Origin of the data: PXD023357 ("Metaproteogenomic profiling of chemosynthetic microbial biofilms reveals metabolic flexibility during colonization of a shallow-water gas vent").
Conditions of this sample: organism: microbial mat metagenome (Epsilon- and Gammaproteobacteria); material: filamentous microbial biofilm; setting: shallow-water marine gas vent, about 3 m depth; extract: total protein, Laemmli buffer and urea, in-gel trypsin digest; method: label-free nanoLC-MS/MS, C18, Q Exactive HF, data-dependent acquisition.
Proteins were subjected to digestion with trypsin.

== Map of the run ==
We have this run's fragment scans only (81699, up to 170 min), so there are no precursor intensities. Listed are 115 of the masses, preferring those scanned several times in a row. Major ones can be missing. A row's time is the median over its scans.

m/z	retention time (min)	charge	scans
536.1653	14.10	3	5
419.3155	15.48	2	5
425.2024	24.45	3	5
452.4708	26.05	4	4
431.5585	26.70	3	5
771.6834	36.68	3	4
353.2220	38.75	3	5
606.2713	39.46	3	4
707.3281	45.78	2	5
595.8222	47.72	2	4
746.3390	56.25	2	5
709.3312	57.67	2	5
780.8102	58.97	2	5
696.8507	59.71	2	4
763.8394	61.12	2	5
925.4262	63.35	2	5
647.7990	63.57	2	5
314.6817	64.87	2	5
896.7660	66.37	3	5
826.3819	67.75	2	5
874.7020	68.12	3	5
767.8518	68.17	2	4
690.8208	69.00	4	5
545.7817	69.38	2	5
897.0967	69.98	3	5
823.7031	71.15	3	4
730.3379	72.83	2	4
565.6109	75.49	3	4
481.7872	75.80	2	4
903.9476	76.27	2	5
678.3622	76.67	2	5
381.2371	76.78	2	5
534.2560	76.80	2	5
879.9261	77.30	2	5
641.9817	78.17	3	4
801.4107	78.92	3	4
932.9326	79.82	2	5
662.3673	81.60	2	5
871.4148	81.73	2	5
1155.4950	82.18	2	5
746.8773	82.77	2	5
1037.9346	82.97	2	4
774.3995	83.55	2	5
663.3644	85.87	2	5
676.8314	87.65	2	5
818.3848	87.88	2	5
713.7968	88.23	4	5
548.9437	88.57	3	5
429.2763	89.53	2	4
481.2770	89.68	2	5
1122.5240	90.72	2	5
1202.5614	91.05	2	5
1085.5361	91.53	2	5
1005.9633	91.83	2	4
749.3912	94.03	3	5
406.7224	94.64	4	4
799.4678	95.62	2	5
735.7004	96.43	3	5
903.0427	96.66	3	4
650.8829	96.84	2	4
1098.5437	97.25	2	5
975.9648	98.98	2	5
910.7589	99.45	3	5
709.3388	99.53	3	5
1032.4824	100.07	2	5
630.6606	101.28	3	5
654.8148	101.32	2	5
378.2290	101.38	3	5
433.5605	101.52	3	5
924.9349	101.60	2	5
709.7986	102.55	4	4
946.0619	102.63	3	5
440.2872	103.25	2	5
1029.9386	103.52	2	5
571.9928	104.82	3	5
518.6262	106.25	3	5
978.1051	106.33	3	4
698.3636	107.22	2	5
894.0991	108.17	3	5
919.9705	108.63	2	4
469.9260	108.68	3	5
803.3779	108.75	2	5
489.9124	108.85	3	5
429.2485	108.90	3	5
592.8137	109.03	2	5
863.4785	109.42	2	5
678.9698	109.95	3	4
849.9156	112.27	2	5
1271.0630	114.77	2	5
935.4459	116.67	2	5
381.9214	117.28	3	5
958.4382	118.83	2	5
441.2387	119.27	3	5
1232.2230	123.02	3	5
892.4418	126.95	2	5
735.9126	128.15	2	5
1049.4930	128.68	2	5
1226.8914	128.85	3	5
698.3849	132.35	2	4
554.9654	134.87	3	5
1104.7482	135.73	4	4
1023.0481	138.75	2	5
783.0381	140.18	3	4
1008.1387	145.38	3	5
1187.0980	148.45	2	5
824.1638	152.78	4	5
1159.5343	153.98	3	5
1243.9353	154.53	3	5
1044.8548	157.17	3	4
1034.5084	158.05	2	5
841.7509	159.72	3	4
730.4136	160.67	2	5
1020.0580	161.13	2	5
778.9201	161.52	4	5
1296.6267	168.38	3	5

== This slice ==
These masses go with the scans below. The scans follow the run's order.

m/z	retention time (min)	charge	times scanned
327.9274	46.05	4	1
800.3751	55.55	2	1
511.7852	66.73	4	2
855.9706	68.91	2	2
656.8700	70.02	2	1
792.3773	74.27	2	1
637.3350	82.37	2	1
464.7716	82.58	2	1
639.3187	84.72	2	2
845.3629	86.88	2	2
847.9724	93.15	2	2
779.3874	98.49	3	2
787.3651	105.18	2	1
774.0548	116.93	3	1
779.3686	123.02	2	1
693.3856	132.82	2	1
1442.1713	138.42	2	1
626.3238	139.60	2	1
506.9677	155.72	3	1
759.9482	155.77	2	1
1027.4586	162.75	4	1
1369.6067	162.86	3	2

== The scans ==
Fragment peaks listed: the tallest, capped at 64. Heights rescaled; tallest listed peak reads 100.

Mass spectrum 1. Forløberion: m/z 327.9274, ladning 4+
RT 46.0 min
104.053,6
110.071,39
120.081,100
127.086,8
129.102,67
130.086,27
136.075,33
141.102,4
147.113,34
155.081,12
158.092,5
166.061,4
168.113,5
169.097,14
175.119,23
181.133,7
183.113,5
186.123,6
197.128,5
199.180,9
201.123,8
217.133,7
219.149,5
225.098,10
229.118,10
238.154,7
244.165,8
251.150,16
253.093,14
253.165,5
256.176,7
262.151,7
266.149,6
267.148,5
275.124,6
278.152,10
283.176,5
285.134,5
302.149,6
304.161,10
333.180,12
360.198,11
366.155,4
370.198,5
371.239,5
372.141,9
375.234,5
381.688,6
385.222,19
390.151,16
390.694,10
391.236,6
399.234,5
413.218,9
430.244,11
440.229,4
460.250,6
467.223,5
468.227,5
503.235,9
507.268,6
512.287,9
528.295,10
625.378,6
Leading candidate: KGPFVDHHLMK (99%)
Fragment annotation: immonium F at 120.081, y1-H2O at 129.102, immonium H at 110.071, y1 at 147.113, y1-NH3 at 130.086, int. DHH at 390.151, int. HL at 251.150, int. DH at 253.093, b2-NH3 at 169.097, y5^2 at 333.180, int. GP at 155.081, b4 at 430.244, y6^2 at 390.694, y2 at 278.152, y4 at 528.295, int. DH-CO at 225.098, b5-NH3 at 512.287, int. DHHL at 503.235, b4-NH3 at 413.218, int. GP-CO at 127.086, int. HH at 275.124, y6-H2O^2 at 381.688, immonium M at 104.053, b2 at 186.123, y3 at 391.236, int. GPF at 302.149, b3-NH3 at 266.149, b9-H2O^2 at 507.268, b3 at 283.176, b2-H2O at 168.113, y7^2 at 440.229

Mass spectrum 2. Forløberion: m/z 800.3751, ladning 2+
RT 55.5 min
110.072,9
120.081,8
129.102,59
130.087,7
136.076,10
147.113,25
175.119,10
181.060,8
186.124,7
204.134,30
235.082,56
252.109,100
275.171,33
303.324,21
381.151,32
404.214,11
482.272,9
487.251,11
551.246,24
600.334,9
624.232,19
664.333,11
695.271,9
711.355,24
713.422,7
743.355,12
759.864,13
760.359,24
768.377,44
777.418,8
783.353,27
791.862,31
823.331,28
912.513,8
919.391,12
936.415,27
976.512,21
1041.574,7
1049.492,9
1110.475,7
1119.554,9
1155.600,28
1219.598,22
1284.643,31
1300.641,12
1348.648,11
Leading candidate: NHENEAQIIM[+15.9949]EAGK (99%)
Fragment annotation: b2 at 252.109, y1-H2O at 129.102, b2-NH3 at 235.082, prec-CH4SO^2 at 768.377, y3 at 275.171, b3 at 381.151, y12-CH4SO at 1284.643, prec-NH3^2 at 791.862, y2 at 204.134, b7 at 823.331, y11-CH4SO at 1155.600, b8 at 936.415, y1 at 147.113, y13-CH4SO^2 at 711.355, y5 at 551.246, y11 at 1219.598, y9 at 976.512, b5 at 624.232, y13^2 at 743.355, b8-NH3 at 919.391, y4 at 404.214, y12 at 1348.648, y6 at 664.333, y5-CH4SO at 487.251, b9 at 1049.492, immonium H at 110.072, y6-CH4SO at 600.334, b6 at 695.271, y9-CH4SO at 912.513, y7 at 777.418, y7-CH4SO at 713.422, y1-NH3 at 130.087, y2-H2O at 186.124

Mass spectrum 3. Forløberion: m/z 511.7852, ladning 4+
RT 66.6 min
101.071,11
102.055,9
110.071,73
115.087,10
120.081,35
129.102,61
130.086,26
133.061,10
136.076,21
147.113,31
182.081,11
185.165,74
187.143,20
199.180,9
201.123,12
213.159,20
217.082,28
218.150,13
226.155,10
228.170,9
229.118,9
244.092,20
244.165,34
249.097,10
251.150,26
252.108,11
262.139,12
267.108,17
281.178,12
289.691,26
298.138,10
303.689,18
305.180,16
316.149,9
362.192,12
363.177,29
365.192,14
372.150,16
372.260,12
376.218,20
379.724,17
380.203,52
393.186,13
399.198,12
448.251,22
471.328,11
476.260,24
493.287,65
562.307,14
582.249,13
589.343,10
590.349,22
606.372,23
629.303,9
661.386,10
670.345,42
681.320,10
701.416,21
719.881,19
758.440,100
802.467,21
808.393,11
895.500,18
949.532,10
Leading candidate: KNHIIVSEVEHPATIASAK (98%)
Fragment annotation: y8 at 758.440, int. IV-CO at 185.165, immonium H at 110.071, b4 at 493.287, y1-H2O at 129.102, b3 at 380.203, y13^2 at 670.345, y1 at 147.113, b3-NH3 at 363.177, int. SE at 217.082, y1-NH3 at 130.086, int. HI at 251.150, b4-NH3 at 476.260, b5 at 606.372, y6 at 590.349, y9^2 at 448.251, int. IV at 213.159, y4 at 376.218, y14^2 at 719.881, y9 at 895.500, b5^2 at 303.689, int. EH at 267.108, y8^2 at 379.724, y3 at 305.180, int. NHI at 365.192, y11^2 at 562.307, y2 at 218.150, b3-H2O at 362.192, y2-NH3 at 201.123, int. NH at 252.108, y7 at 661.386, b5-NH3 at 589.343, int. EH-H2O at 249.097, int. VSE-H2O at 298.138, int. VSE at 316.149, int. EV at 229.118, immonium E at 102.055

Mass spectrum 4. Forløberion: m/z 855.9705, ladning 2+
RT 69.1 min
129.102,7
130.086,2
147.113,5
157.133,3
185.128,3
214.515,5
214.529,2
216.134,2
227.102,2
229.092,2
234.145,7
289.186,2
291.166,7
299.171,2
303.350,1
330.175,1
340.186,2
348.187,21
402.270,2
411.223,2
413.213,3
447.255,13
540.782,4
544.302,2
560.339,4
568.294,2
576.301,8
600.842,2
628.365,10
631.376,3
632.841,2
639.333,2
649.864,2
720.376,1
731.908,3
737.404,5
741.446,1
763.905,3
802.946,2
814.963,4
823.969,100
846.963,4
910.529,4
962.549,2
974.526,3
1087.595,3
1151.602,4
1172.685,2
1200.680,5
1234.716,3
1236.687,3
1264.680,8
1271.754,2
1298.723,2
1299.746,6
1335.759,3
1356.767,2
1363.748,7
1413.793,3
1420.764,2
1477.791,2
Leading candidate: ALNNPARPM[+15.9949]VAIVGGSK (99%)
Fragment annotation: prec-CH4SO^2 at 823.969, y4 at 348.187, y5 at 447.255, b12 at 1264.680, b11^2 at 576.301, y2 at 234.145, y3 at 291.166, b13 at 1363.748, y1-H2O at 129.102, b13-CH4SO at 1299.746, b7 at 737.404, b12-CH4SO at 1200.680, y1 at 147.113, b11 at 1151.602, prec-H2O^2 at 846.963, b10^2 at 540.782, y6 at 560.339, y10-CH4SO at 910.529, a12 at 1236.687, b11-CH4SO at 1087.595, a13 at 1335.759, a2 at 157.133, y10 at 974.526, y15^2 at 763.905, y13-CH4SO at 1234.716, b15-CH4SO at 1413.793, y7 at 631.376, b4 at 413.213, b2 at 185.128, y15-CH4SO^2 at 731.908, b14 at 1420.764, b14-CH4SO at 1356.767, b15 at 1477.791, y1-NH3 at 130.086, b12^2 at 632.841, int. NN at 229.092, y13^2 at 649.864, y2-H2O at 216.134, y13 at 1298.723, b3 at 299.171, b7-NH3 at 720.376, y4-H2O at 330.175

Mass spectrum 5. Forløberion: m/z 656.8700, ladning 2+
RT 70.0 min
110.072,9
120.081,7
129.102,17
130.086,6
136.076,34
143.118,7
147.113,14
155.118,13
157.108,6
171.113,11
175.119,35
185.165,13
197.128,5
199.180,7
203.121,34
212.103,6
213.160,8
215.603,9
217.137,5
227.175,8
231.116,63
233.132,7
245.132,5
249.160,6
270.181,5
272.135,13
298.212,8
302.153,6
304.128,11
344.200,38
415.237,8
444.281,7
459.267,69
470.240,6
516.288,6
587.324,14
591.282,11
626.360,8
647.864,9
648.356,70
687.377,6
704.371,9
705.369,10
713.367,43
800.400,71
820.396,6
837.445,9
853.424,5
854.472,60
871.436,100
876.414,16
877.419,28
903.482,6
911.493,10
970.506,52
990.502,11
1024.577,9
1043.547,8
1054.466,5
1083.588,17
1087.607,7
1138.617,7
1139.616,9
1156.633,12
Leading candidate: RIINEIDGINR (99%)
Fragment annotation: prec-NH3^2 at 648.356, y4 at 459.267, b7 at 854.472, y1 at 175.119, y2-NH3 at 272.135, y10 at 1156.633, b8 at 911.493, prec-H2O^2 at 647.864, b10 M+1 at 1139.616, b9 at 1024.577, b7-NH3 at 837.445, b5 at 626.360, y9 at 1043.547, b10 at 1138.617, y6 at 687.377, y1-H2O at 157.108

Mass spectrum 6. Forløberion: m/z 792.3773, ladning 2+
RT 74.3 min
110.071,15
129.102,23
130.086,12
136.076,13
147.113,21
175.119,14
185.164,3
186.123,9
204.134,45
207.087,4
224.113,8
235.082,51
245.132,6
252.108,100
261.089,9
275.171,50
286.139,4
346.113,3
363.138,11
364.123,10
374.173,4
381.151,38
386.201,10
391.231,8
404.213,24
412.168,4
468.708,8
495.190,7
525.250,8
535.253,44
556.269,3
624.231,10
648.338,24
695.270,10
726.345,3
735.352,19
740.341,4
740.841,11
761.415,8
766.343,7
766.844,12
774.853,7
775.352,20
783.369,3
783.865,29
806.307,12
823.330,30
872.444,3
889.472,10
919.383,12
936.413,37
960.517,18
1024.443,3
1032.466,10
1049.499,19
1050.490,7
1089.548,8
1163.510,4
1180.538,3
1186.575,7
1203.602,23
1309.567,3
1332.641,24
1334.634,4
Against scan 2, this peptide measures about 16.00 Da lighter. Recurring here: scan 2's b6, b7, b8, b9, y1, y2, y3 and y4. Shifted by that mass: that scan's y5 to 535.253, y6 to 648.338, y7 to 761.415, y9 to 960.517, y11 to 1203.602.
Leading candidate: NHENEAQIIMEAGK (99%)
Fragment annotation: b2 at 252.108, b2-NH3 at 235.082, y3 at 275.171, y2 at 204.134, y5 at 535.253, b3 at 381.151, b8 at 936.413, b7 at 823.330, prec-NH3^2 at 783.865, y4 at 404.213, y6 at 648.338, y12 at 1332.641, y11 at 1203.602, y1-H2O at 129.102, y1 at 147.113, y13^2 at 735.352, b9 at 1049.499, y9 at 960.517, immonium H at 110.071, b7-NH3 at 806.307, b8-NH3 at 919.383, y1-NH3 at 130.086, b3-H2O at 363.138, y4-H2O at 386.201, b5 at 624.231, b9-NH3 at 1032.466, b6 at 695.270, b3-NH3 at 364.123, y8 at 889.472, int. ME at 261.089, y2-H2O at 186.123, y10 at 1089.548, b9^2 at 525.250, b8^2 at 468.708, a2 at 224.113, y7 at 761.415, b4 at 495.190, y11-NH3 at 1186.575, int. IM at 245.132, int. IME at 374.173, b10-NH3 at 1163.510, b7^2 at 412.168, y13-H2O^2 at 726.345, prec-H2O^2 at 783.369, y8-NH3 at 872.444, b11 at 1309.567, b10 at 1180.538

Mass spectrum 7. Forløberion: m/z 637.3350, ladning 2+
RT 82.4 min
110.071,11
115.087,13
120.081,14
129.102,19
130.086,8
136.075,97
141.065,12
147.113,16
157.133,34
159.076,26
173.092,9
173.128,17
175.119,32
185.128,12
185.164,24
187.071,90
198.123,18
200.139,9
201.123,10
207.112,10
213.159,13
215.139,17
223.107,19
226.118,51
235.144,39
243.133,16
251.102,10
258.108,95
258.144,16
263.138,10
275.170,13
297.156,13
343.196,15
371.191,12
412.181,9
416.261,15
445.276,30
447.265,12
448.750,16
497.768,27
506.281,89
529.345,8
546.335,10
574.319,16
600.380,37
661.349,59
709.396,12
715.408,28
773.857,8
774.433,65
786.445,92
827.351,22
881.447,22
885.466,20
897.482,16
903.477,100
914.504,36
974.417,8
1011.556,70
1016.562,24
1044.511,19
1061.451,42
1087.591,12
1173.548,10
Leading candidate: GEAIELSEGLQK (99%)
Fragment annotation: y8 at 903.477, b3 at 258.108, b2 at 187.071, y7 at 774.433, y6 at 661.349, y4 at 445.276, a2 at 159.076, y9 at 1016.562, y8-H2O at 885.466, y1-H2O at 129.102, y1 at 147.113, y2-NH3 at 258.144, y5 at 574.319, a4 at 343.196, y2 at 275.170, y10 at 1087.591, b4 at 371.191, y1-NH3 at 130.086
Likely interfering peptide: YSISNTAEYGDYVSGKR [z=3] - y1 at 175.119, b2 at 251.102, y4 at 447.265, y5 at 546.335, y6 at 709.396, y8 at 881.447, y9 at 1044.511, y10 at 1173.548

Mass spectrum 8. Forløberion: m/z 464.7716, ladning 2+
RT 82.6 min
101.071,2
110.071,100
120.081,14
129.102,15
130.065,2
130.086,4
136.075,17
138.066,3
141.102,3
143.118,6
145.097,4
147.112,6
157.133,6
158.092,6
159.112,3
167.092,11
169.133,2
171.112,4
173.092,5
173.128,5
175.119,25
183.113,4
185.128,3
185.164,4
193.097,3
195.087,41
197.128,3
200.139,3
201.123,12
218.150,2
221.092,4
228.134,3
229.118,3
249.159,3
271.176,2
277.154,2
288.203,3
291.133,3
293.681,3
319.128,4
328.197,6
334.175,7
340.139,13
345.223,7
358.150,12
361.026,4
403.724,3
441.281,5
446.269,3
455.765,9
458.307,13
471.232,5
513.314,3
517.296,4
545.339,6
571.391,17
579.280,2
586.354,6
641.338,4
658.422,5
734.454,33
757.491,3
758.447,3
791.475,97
Leading candidate: HGYLLGLR (99%)
Fragment annotation: immonium H at 110.071, y7 at 791.475, b2 at 195.087, y6 at 734.454, y1 at 175.119, y5 at 571.391, immonium Y at 136.075, b3-H2O at 340.139, y4 at 458.307, b3 at 358.150, a2 at 167.092, prec-H2O^2 at 455.765, y3 at 345.223, int. GYL at 334.175, y3-NH3 at 328.197, int. LG-CO at 143.118, y1-NH3 at 158.092, y4-NH3 at 441.281, b4 at 471.232, b6 at 641.338, int. GY at 221.092, int. LG at 171.112, int. YL-CO at 249.159, int. GY-CO at 193.097, y2 at 288.203, y2-NH3 at 271.176, int. YL at 277.154

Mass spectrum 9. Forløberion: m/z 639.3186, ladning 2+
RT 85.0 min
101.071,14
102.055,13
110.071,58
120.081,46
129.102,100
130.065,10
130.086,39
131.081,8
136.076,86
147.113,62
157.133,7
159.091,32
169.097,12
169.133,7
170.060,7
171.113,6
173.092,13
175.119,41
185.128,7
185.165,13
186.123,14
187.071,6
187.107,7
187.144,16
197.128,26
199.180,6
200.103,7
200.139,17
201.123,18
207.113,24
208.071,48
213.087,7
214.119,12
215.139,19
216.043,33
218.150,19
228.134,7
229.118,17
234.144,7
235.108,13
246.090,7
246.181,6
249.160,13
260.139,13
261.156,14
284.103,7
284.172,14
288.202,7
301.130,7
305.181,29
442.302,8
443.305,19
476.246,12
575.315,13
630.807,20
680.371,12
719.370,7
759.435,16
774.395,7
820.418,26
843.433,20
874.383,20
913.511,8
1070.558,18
Leading candidate: none found

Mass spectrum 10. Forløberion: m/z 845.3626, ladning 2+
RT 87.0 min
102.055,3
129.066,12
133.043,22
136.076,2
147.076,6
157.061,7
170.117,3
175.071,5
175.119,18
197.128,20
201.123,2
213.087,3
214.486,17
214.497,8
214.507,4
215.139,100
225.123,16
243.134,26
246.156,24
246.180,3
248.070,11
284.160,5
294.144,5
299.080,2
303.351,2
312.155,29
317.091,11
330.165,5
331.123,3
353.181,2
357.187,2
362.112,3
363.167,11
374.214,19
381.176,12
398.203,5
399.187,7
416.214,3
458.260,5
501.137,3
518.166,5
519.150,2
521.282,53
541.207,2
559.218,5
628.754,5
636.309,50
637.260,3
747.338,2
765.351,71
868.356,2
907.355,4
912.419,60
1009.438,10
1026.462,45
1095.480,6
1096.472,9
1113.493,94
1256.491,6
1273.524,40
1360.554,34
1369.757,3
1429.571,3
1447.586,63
Leading candidate: EISSC[+57.0215]SNFEDFQAR (99%)
Fragment annotation: a2 at 215.139, y9 at 1113.493, y6 at 765.351, y12 at 1447.586, y7 at 912.419, y4 at 521.282, y5 at 636.309, y8 at 1026.462, y10 at 1273.524, y11 at 1360.554, b3-H2O at 312.155, b2 at 243.134, y2 at 246.156, immonium C(cam) at 133.043, y3 at 374.214, y1 at 175.119, b2-H2O at 225.123, int. SC[+57.0215] at 248.070, y8-NH3 at 1009.438, y9-NH3 at 1096.472, int. SS-H2O at 157.061, b4-H2O at 399.187, y10-NH3 at 1256.491, int. SS-CO at 147.076, y9-H2O at 1095.480, int. SS at 175.071, b3 at 330.165, y10-NH3^2 at 628.754, b5-H2O at 559.218, b8-H2O at 907.355, int. C[+57.0215]SN at 362.112, a1 at 102.055, y10^2 at 637.260, y12-H2O at 1429.571, y3-NH3 at 357.187, y6-H2O at 747.338, int. IS at 201.123

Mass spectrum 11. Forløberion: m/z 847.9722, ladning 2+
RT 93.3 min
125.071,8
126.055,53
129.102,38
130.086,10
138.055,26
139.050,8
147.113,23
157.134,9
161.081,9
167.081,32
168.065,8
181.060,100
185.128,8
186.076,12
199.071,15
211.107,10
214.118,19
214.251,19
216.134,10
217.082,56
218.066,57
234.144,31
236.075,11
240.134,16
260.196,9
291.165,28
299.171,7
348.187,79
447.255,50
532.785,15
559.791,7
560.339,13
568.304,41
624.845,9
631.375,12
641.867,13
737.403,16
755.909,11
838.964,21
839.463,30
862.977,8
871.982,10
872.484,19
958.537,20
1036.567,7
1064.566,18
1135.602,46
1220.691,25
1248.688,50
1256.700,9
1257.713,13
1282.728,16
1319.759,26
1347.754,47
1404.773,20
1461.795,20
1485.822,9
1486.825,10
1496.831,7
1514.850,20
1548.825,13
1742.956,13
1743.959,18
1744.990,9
Compared with scan 4, this peptide measures about 16.00 Da lighter. The peaks in common include scan 4's b7, y1, y2, y3, y4, y5, y6 and y7. Moved by the same mass, divided by the ion's charge: that scan's b10^2 to 532.785, b11 to 1135.602, b11^2 to 568.304, b12 to 1248.688, b12^2 to 624.845.
Leading candidate: ALNNPARPMVAIVGGSK (99%)
Fragment annotation: y4 at 348.187, b12 at 1248.688, y5 at 447.255, b13 at 1347.754, b11 at 1135.602, b11^2 at 568.304, y1-H2O at 129.102, y2 at 234.144, prec-NH3^2 at 839.463, y3 at 291.165, a13 at 1319.759, a12 at 1220.691, y1 at 147.113, prec-H2O^2 at 838.964, b15 at 1461.795, y10 at 958.537, b14 at 1404.773, int. VGG at 214.118, b10 at 1064.566, b7 at 737.403, y13 at 1282.728, b10^2 at 532.785, y6 at 560.339, y13^2 at 641.867, b16 at 1548.825, y7 at 631.375, y15^2 at 755.909, y1-NH3 at 130.086, y2-H2O at 216.134, a2 at 157.134, b12^2 at 624.845, b2 at 185.128, b3 at 299.171, b11-NH3^2 at 559.791, a10 at 1036.567

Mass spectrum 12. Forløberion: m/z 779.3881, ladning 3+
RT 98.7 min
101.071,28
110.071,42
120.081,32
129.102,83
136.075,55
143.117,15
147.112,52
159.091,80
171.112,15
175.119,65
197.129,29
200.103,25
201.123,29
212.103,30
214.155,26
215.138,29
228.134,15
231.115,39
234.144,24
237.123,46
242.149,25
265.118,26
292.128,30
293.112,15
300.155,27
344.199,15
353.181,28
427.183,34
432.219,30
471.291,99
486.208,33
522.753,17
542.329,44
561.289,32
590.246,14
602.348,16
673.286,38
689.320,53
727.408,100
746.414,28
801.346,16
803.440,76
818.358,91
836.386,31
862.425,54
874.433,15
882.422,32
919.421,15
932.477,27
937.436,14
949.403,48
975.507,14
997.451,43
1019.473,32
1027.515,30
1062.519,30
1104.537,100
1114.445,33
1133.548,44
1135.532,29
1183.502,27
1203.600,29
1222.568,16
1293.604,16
Leading candidate: none found

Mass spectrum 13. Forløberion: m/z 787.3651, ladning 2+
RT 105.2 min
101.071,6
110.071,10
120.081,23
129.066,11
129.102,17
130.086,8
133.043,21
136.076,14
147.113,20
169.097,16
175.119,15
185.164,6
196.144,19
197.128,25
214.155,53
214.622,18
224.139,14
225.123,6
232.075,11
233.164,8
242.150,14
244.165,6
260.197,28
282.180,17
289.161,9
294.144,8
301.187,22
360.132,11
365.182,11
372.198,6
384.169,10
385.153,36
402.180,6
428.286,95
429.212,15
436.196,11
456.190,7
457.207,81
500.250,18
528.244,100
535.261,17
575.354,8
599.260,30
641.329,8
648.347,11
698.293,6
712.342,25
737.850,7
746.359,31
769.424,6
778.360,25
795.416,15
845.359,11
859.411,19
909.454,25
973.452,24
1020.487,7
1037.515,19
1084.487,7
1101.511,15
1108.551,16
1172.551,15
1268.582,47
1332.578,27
Leading candidate: QIC[+57.0215]AQNFLYM[+15.9949]NR (99%)
Fragment annotation: a2 at 214.155, y10-CH4SO at 1268.582, b3-NH3 at 385.153, y4 at 599.260, y10 at 1332.578, y7-CH4SO at 909.454, prec-H2O^2 at 778.360, y5 at 712.342, y7 at 973.452, immonium F at 120.081, immonium C(cam) at 133.043, y6 at 859.411, y8-CH4SO at 1037.515, y4-CH4SO at 535.261, y9-CH4SO at 1108.551, y8 at 1101.511, y1 at 175.119, y6-CH4SO at 795.416, y9 at 1172.551, b2 at 242.150, b2-H2O at 224.139, immonium Y at 136.076, y3 at 436.196, b7-NH3 at 845.359, int. C[+57.0215]AQ at 360.132, y5-CH4SO at 648.347, b3-H2O at 384.169, y2 at 289.161, y8-NH3 at 1084.487, b4-NH3 at 456.190, b3 at 402.180, b2-NH3 at 225.123, a1 at 101.071, y3-CH4SO at 372.198, b6-NH3 at 698.293

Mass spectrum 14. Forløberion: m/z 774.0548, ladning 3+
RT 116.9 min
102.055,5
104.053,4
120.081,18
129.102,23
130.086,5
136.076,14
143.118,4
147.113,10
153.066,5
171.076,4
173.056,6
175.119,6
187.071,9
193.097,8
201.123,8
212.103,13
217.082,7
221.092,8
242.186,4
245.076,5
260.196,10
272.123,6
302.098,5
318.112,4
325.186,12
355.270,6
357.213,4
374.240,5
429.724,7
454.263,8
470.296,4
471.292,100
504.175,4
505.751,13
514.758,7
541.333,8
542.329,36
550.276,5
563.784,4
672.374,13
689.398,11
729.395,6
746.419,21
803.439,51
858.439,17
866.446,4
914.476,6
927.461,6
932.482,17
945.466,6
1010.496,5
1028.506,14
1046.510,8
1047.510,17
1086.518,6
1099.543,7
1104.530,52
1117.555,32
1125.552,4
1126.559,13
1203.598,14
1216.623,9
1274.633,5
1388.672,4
Leading candidate: none found

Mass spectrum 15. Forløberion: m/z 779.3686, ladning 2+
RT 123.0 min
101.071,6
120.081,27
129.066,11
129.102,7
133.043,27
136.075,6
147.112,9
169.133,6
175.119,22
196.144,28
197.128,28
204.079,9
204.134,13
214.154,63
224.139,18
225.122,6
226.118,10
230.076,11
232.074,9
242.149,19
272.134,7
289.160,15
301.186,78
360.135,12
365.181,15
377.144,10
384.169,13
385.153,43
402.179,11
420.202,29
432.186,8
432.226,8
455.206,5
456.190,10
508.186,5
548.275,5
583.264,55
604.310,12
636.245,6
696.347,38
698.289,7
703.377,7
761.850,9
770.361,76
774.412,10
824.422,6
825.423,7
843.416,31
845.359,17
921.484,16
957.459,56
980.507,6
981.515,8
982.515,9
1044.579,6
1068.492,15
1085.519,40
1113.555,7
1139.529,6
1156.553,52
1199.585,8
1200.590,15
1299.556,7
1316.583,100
Compared with scan 13, this peptide measures about 15.99 Da lighter. The peaks in common include that scan's b2, b3, y1 and y2. Moved by the same mass: scan 13's y3 to 420.202, y4 to 583.264, y5 to 696.347, y6 to 843.416, y7 to 957.459.
Leading candidate: QIC[+57.0215]AQNFLYMNR (99%)
Fragment annotation: y10 at 1316.583, prec-H2O^2 at 770.361, a2 at 214.154, y7 at 957.459, y4 at 583.264, y9 at 1156.553, b3-NH3 at 385.153, y8 at 1085.519, y5 at 696.347, y6 at 843.416, y3 at 420.202, immonium F at 120.081, immonium C(cam) at 133.043, y1 at 175.119, b2 at 242.149, b2-H2O at 224.139, b7-NH3 at 845.359, y2 at 289.160, y8-NH3 at 1068.492, b3-H2O at 384.169, int. C[+57.0215]AQ at 360.135, b3 at 402.179, b4-NH3 at 456.190, int. C[+57.0215]A-CO at 204.079, int. C[+57.0215]A at 232.074, y10-NH3 at 1299.556, b6-NH3 at 698.289, y2-NH3 at 272.134, y9-NH3 at 1139.529, immonium Y at 136.075, a1 at 101.071, b2-NH3 at 225.122, b4-H2O at 455.206

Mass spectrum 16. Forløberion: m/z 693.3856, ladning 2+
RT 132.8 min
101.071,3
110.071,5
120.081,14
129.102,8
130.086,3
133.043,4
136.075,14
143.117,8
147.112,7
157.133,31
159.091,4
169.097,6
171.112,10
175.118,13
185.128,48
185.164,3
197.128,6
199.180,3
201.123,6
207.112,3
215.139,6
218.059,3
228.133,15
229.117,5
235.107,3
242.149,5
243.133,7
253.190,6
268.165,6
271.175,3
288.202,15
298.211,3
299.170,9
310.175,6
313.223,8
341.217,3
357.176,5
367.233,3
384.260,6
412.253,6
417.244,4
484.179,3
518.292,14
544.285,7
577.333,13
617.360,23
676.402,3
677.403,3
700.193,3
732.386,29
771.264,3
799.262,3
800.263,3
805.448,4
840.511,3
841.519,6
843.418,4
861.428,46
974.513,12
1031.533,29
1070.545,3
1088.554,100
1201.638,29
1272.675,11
Leading candidate: IALGGLEDVTELR (99%)
Fragment annotation: y10 at 1088.554, b2 at 185.128, y7 at 861.428, a2 at 157.133, y11 at 1201.638, y6 at 732.386, y9 at 1031.533, y5 at 617.360, y2 at 288.202, int. LGG at 228.133, y4 at 518.292, y1 at 175.118, y8 at 974.513, y12 at 1272.675, int. LG at 171.112, int. ALGG at 299.170, int. LG-CO at 143.117, int. LE at 243.133, int. LE-CO at 215.139, a5 at 384.260, int. VT at 201.123, b5 at 412.253, int. GGLE at 357.176, int. ALG at 242.149, y7-H2O at 843.418, y3 at 417.244, y2-NH3 at 271.175, b3 at 298.211, int. LGGL at 341.217, y10-H2O at 1070.545

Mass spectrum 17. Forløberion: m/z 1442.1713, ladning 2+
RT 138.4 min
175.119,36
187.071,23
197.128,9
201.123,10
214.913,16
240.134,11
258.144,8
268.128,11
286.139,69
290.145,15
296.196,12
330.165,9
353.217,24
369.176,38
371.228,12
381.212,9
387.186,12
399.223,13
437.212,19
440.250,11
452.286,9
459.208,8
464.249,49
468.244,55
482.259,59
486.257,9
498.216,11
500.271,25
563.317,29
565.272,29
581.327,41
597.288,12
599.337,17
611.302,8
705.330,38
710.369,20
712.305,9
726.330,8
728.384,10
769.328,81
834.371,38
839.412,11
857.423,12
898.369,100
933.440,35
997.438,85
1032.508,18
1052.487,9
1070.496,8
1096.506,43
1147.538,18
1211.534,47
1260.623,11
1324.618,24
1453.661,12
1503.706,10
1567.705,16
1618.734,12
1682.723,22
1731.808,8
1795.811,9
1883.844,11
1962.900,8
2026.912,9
Leading candidate: EGVITVEDGTSLQN[+0.9840]ELDVVEGMQFDR selected as M+2 (70%); EGVITVEDGTSLQ[+0.9840]NELDVVEGMQFDR selected as M+2 (15%); EGVITVEDGTSLQNELDVVEGMQFDR selected as M+3 (5%)
The 1 Da shift has two readings: isotope or deamidation.
Fragment annotation, assuming the first: b3 at 286.139, b5-H2O at 482.259, b6-H2O at 581.327, y1 at 175.119, y4 at 565.272, b5 at 500.271, b2 at 187.071, b7-H2O at 710.369, y3 at 437.212, b6 at 599.337, y2 at 290.145, b4 at 399.223, a4 at 371.228, b3-H2O at 268.128, b7 at 728.384, b4-H2O at 381.212, int. TVE at 330.165, a3 at 258.144, b11-H2O at 1070.496

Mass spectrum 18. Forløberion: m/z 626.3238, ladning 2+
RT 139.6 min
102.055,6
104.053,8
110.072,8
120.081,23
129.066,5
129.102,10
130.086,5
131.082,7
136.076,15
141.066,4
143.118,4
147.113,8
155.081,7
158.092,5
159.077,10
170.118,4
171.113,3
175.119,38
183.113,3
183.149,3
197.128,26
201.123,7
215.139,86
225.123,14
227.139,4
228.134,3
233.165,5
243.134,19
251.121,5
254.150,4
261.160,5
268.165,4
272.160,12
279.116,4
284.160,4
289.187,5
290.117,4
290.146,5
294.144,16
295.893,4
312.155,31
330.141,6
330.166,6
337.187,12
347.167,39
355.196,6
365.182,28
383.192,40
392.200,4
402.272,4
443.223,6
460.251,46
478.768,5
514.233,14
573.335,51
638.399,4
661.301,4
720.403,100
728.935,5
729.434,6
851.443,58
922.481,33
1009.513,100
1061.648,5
Leading candidate: ELSAMFLLGDR (99%)
Fragment annotation: y9 at 1009.513, y6 at 720.403, a2 at 215.139, y7 at 851.443, y5 at 573.335, y4 at 460.251, b4-H2O at 383.192, y3 at 347.167, y1 at 175.119, y8 at 922.481, b3-H2O at 312.155, immonium F at 120.081, b2 at 243.134, b5-H2O at 514.233, b2-H2O at 225.123, int. LSA at 272.160, int. SA at 159.077, immonium M at 104.053, int. SA-CO at 131.082, int. LS at 201.123, y4-NH3 at 443.223, y3-NH3 at 330.141, b3 at 330.166, a1 at 102.055, int. FL at 261.160, int. FL-CO at 233.165, y1-NH3 at 158.092, int. MF-CO at 251.121, y2 at 290.146, int. MF at 279.116, int. SA-H2O at 141.066, int. SAM at 290.117, int. LG-CO at 143.118, b6-H2O at 661.301, int. MFL at 392.200, int. LSA-H2O at 254.150, int. LS-H2O at 183.113, int. LG at 171.113

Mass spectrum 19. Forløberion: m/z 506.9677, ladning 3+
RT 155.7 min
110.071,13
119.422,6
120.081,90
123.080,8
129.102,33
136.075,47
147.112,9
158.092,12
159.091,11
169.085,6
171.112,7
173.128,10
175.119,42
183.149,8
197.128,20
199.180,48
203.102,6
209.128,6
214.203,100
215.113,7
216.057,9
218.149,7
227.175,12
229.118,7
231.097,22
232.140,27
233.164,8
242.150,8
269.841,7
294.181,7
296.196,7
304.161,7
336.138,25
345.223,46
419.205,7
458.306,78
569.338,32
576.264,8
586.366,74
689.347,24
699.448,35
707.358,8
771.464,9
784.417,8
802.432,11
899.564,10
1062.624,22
Leading candidate: ILTEYSLLQLLGR (99%)
Fragment annotation: y4 at 458.306, y5 at 586.366, a2 at 199.180, immonium Y at 136.075, y3 at 345.223, y1 at 175.119, y6 at 699.448, y5-NH3 at 569.338, y2 at 232.140, b6-H2O at 689.347, y9 at 1062.624, int. TE at 231.097, b2 at 227.175, y1-NH3 at 158.092, b7-H2O at 802.432, y8 at 899.564, int. LQ at 242.150, b6 at 707.358, int. LG at 171.112, y2-NH3 at 215.113, int. TE-CO at 203.102

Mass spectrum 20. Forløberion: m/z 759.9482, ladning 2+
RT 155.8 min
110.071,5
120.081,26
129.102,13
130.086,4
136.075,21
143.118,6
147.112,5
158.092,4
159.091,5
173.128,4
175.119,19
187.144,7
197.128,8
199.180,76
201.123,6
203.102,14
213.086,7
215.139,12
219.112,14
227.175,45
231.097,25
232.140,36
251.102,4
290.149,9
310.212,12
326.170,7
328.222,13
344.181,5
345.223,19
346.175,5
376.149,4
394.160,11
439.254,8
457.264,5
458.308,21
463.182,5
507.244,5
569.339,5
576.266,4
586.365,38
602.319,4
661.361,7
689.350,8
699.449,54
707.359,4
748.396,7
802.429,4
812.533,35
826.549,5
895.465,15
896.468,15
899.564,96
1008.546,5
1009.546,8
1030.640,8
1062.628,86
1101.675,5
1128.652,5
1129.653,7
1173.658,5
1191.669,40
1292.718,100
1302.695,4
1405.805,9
The same neutral mass as scan 19, at another charge and at about the same time. The peaks in common include that scan's y1, y2, y3, y4, y5, y6, y8 and y9.
Leading candidate: ILTEYSLLQLLGR (99%)
Fragment annotation: y11 at 1292.718, y8 at 899.564, y9 at 1062.628, a2 at 199.180, y6 at 699.449, b2 at 227.175, y10 at 1191.669, y5 at 586.365, y2 at 232.140, y7 at 812.533, int. TE at 231.097, y4 at 458.308, immonium Y at 136.075, y1 at 175.119, y3 at 345.223, int. TE-CO at 203.102, b3 at 328.222, int. LT at 215.139, b3-H2O at 310.212, int. TEY at 394.160, y12 at 1405.805, int. LT-H2O at 197.128, b4-H2O at 439.254, b6-H2O at 689.350, int. TE-H2O at 213.086, int. LTE-H2O at 326.170, int. LT-CO at 187.144, int. SL at 201.123, y5-NH3 at 569.339, b4 at 457.264, y10-H2O at 1173.658, int. LTE at 344.181, int. LTEY at 507.244, y1-NH3 at 158.092, b6 at 707.359, int. TEY-H2O at 376.149, int. YS at 251.102, b7-H2O at 802.429, b5-H2O at 602.319, int. SL-CO at 173.128

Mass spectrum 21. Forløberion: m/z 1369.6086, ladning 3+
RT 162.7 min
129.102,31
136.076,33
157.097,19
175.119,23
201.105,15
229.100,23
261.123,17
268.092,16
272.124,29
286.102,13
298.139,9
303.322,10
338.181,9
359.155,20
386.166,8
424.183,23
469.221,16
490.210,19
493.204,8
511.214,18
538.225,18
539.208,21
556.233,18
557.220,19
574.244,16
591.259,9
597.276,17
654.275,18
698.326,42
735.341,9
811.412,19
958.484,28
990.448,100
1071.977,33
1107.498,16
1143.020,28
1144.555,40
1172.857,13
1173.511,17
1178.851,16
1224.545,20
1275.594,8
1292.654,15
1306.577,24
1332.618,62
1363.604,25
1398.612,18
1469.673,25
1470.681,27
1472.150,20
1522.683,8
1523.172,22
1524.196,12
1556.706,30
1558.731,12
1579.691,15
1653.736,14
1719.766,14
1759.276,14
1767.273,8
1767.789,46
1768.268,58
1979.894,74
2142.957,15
Leading candidate: GVDSSNPM[+15.9949]FNVFANYYAAYPYYSHGMWFITQMYR (99%)
Fragment annotation: y15^2 at 990.448, y15 at 1979.894, y10 at 1332.618, y5 at 698.326, y8 at 1144.555, immonium Y at 136.076, y16^2 at 1071.977, a2 at 129.102, y12 at 1556.706, b3 at 272.124, y18^2 at 1143.020, y7 at 958.484, y11 M+1 at 1470.681, prec-H2O^3 at 1363.604, y11 at 1469.673, int. YPY at 424.183, y1 at 175.119, y19^2 at 1224.545, y23^2 at 1472.150, b4 at 359.155, y6 at 811.412, b2 at 157.097, y22^2 at 1398.612, int. PYYS at 511.214, y4 at 597.276, int. YP at 261.123, y3 at 469.221, y17^2 at 1107.498, y16 at 2142.957, y13 at 1719.766, y2 at 338.181, y11^2 at 735.341, int. SSNP at 386.166, y9 at 1275.594

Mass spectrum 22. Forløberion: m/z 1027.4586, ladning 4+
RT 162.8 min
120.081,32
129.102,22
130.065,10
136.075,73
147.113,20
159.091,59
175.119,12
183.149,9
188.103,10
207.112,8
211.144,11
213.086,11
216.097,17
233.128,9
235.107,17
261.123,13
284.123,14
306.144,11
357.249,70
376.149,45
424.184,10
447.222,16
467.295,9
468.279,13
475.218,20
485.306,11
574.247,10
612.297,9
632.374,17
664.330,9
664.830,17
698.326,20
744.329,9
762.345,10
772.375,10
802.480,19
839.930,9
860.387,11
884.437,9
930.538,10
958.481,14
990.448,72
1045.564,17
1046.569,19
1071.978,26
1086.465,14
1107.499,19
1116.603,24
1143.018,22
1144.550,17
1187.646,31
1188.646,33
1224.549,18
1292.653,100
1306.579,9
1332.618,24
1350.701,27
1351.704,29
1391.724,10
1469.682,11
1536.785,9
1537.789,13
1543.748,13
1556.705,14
Same neutral mass as scan 21, in a different charge state and at about the same time. The peaks in common include that scan's y10, y11, y12, y15^2, y16^2, y17^2, y18^2 and y19^2.
Leading candidate: GVDSSNPM[+15.9949]FNVFANYYAAYPYYSHGMWFITQMYR (90%)
Fragment annotation: immonium Y at 136.075, y15^2 at 990.448, immonium W at 159.091, immonium F at 120.081, y16^2 at 1071.978, y10 at 1332.618, a2 at 129.102, y18^2 at 1143.018, y5 at 698.326, y17^2 at 1107.499, y19^2 at 1224.549, y8 at 1144.550, y7 at 958.481, y12 at 1556.705, y1 at 175.119, y11 at 1469.682, y13^2 at 860.387, int. YAA at 306.144, y18^3 at 762.345, int. YPY at 424.184

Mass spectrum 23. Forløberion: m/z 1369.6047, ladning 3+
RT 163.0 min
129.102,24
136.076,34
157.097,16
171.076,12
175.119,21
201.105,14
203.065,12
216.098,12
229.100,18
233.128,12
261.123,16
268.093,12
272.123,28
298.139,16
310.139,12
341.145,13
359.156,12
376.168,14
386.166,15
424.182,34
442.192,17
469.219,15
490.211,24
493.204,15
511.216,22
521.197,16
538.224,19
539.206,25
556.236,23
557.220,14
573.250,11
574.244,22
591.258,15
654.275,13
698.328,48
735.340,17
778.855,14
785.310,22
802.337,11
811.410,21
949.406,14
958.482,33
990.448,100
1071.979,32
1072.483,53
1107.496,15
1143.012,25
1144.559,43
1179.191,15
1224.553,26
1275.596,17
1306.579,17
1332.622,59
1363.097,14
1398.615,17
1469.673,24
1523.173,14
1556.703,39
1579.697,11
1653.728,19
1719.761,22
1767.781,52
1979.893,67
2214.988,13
Same precursor as scan 21 and at about the same time. Recurring here: scan 21's y13, y15, y15^2, y16^2, y17^2, y18^2, y19^2 and y22^2.
Leading candidate: GVDSSNPM[+15.9949]FNVFANYYAAYPYYSHGMWFITQMYR (99%)
Fragment annotation: y15^2 at 990.448, y15 at 1979.893, y10 at 1332.622, y16^2 M+1 at 1072.483, y5 at 698.328, y8 at 1144.559, y12 at 1556.703, int. YPY at 424.182, immonium Y at 136.076, y7 at 958.482, y16^2 at 1071.979, b3 at 272.123, y19^2 at 1224.553, y18^2 at 1143.012, y11 at 1469.673, a2 at 129.102, y13 at 1719.761, int. PYYS at 511.216, y1 at 175.119, y6 at 811.410, y11^2 at 735.340, y9 at 1275.596, y22^2 at 1398.615, int. YP at 261.123, b2 at 157.097, y3 at 469.219, int. SSNP at 386.166, y17^2 at 1107.496, y12^2 at 778.855, y21^2 at 1363.097, b4-H2O at 341.145, int. DS at 203.065, b4 at 359.156, int. YP-CO at 233.128

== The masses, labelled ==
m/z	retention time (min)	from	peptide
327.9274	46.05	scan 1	KGPFVDHHLMK
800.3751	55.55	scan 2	NHENEAQIIM[+15.9949]EAGK
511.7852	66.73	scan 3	KNHIIVSEVEHPATIASAK
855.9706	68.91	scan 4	ALNNPARPM[+15.9949]VAIVGGSK
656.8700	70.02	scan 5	RIINEIDGINR
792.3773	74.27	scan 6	NHENEAQIIMEAGK
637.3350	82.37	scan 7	GEAIELSEGLQK
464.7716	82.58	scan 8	HGYLLGLR
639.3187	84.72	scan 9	unassigned
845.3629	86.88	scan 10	EISSC[+57.0215]SNFEDFQAR
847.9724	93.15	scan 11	ALNNPARPMVAIVGGSK
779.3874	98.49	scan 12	unassigned
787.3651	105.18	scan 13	QIC[+57.0215]AQNFLYM[+15.9949]NR
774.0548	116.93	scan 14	unassigned
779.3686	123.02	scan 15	QIC[+57.0215]AQNFLYMNR
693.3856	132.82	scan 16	IALGGLEDVTELR
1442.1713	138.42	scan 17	EGVITVEDGTSLQN[+0.9840]ELDVVEGMQFDR selected as M+2 (uncertain)
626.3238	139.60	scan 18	ELSAMFLLGDR
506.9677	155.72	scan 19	ILTEYSLLQLLGR
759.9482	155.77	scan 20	ILTEYSLLQLLGR
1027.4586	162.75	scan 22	GVDSSNPM[+15.9949]FNVFANYYAAYPYYSHGMWFITQMYR
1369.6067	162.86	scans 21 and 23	GVDSSNPM[+15.9949]FNVFANYYAAYPYYSHGMWFITQMYR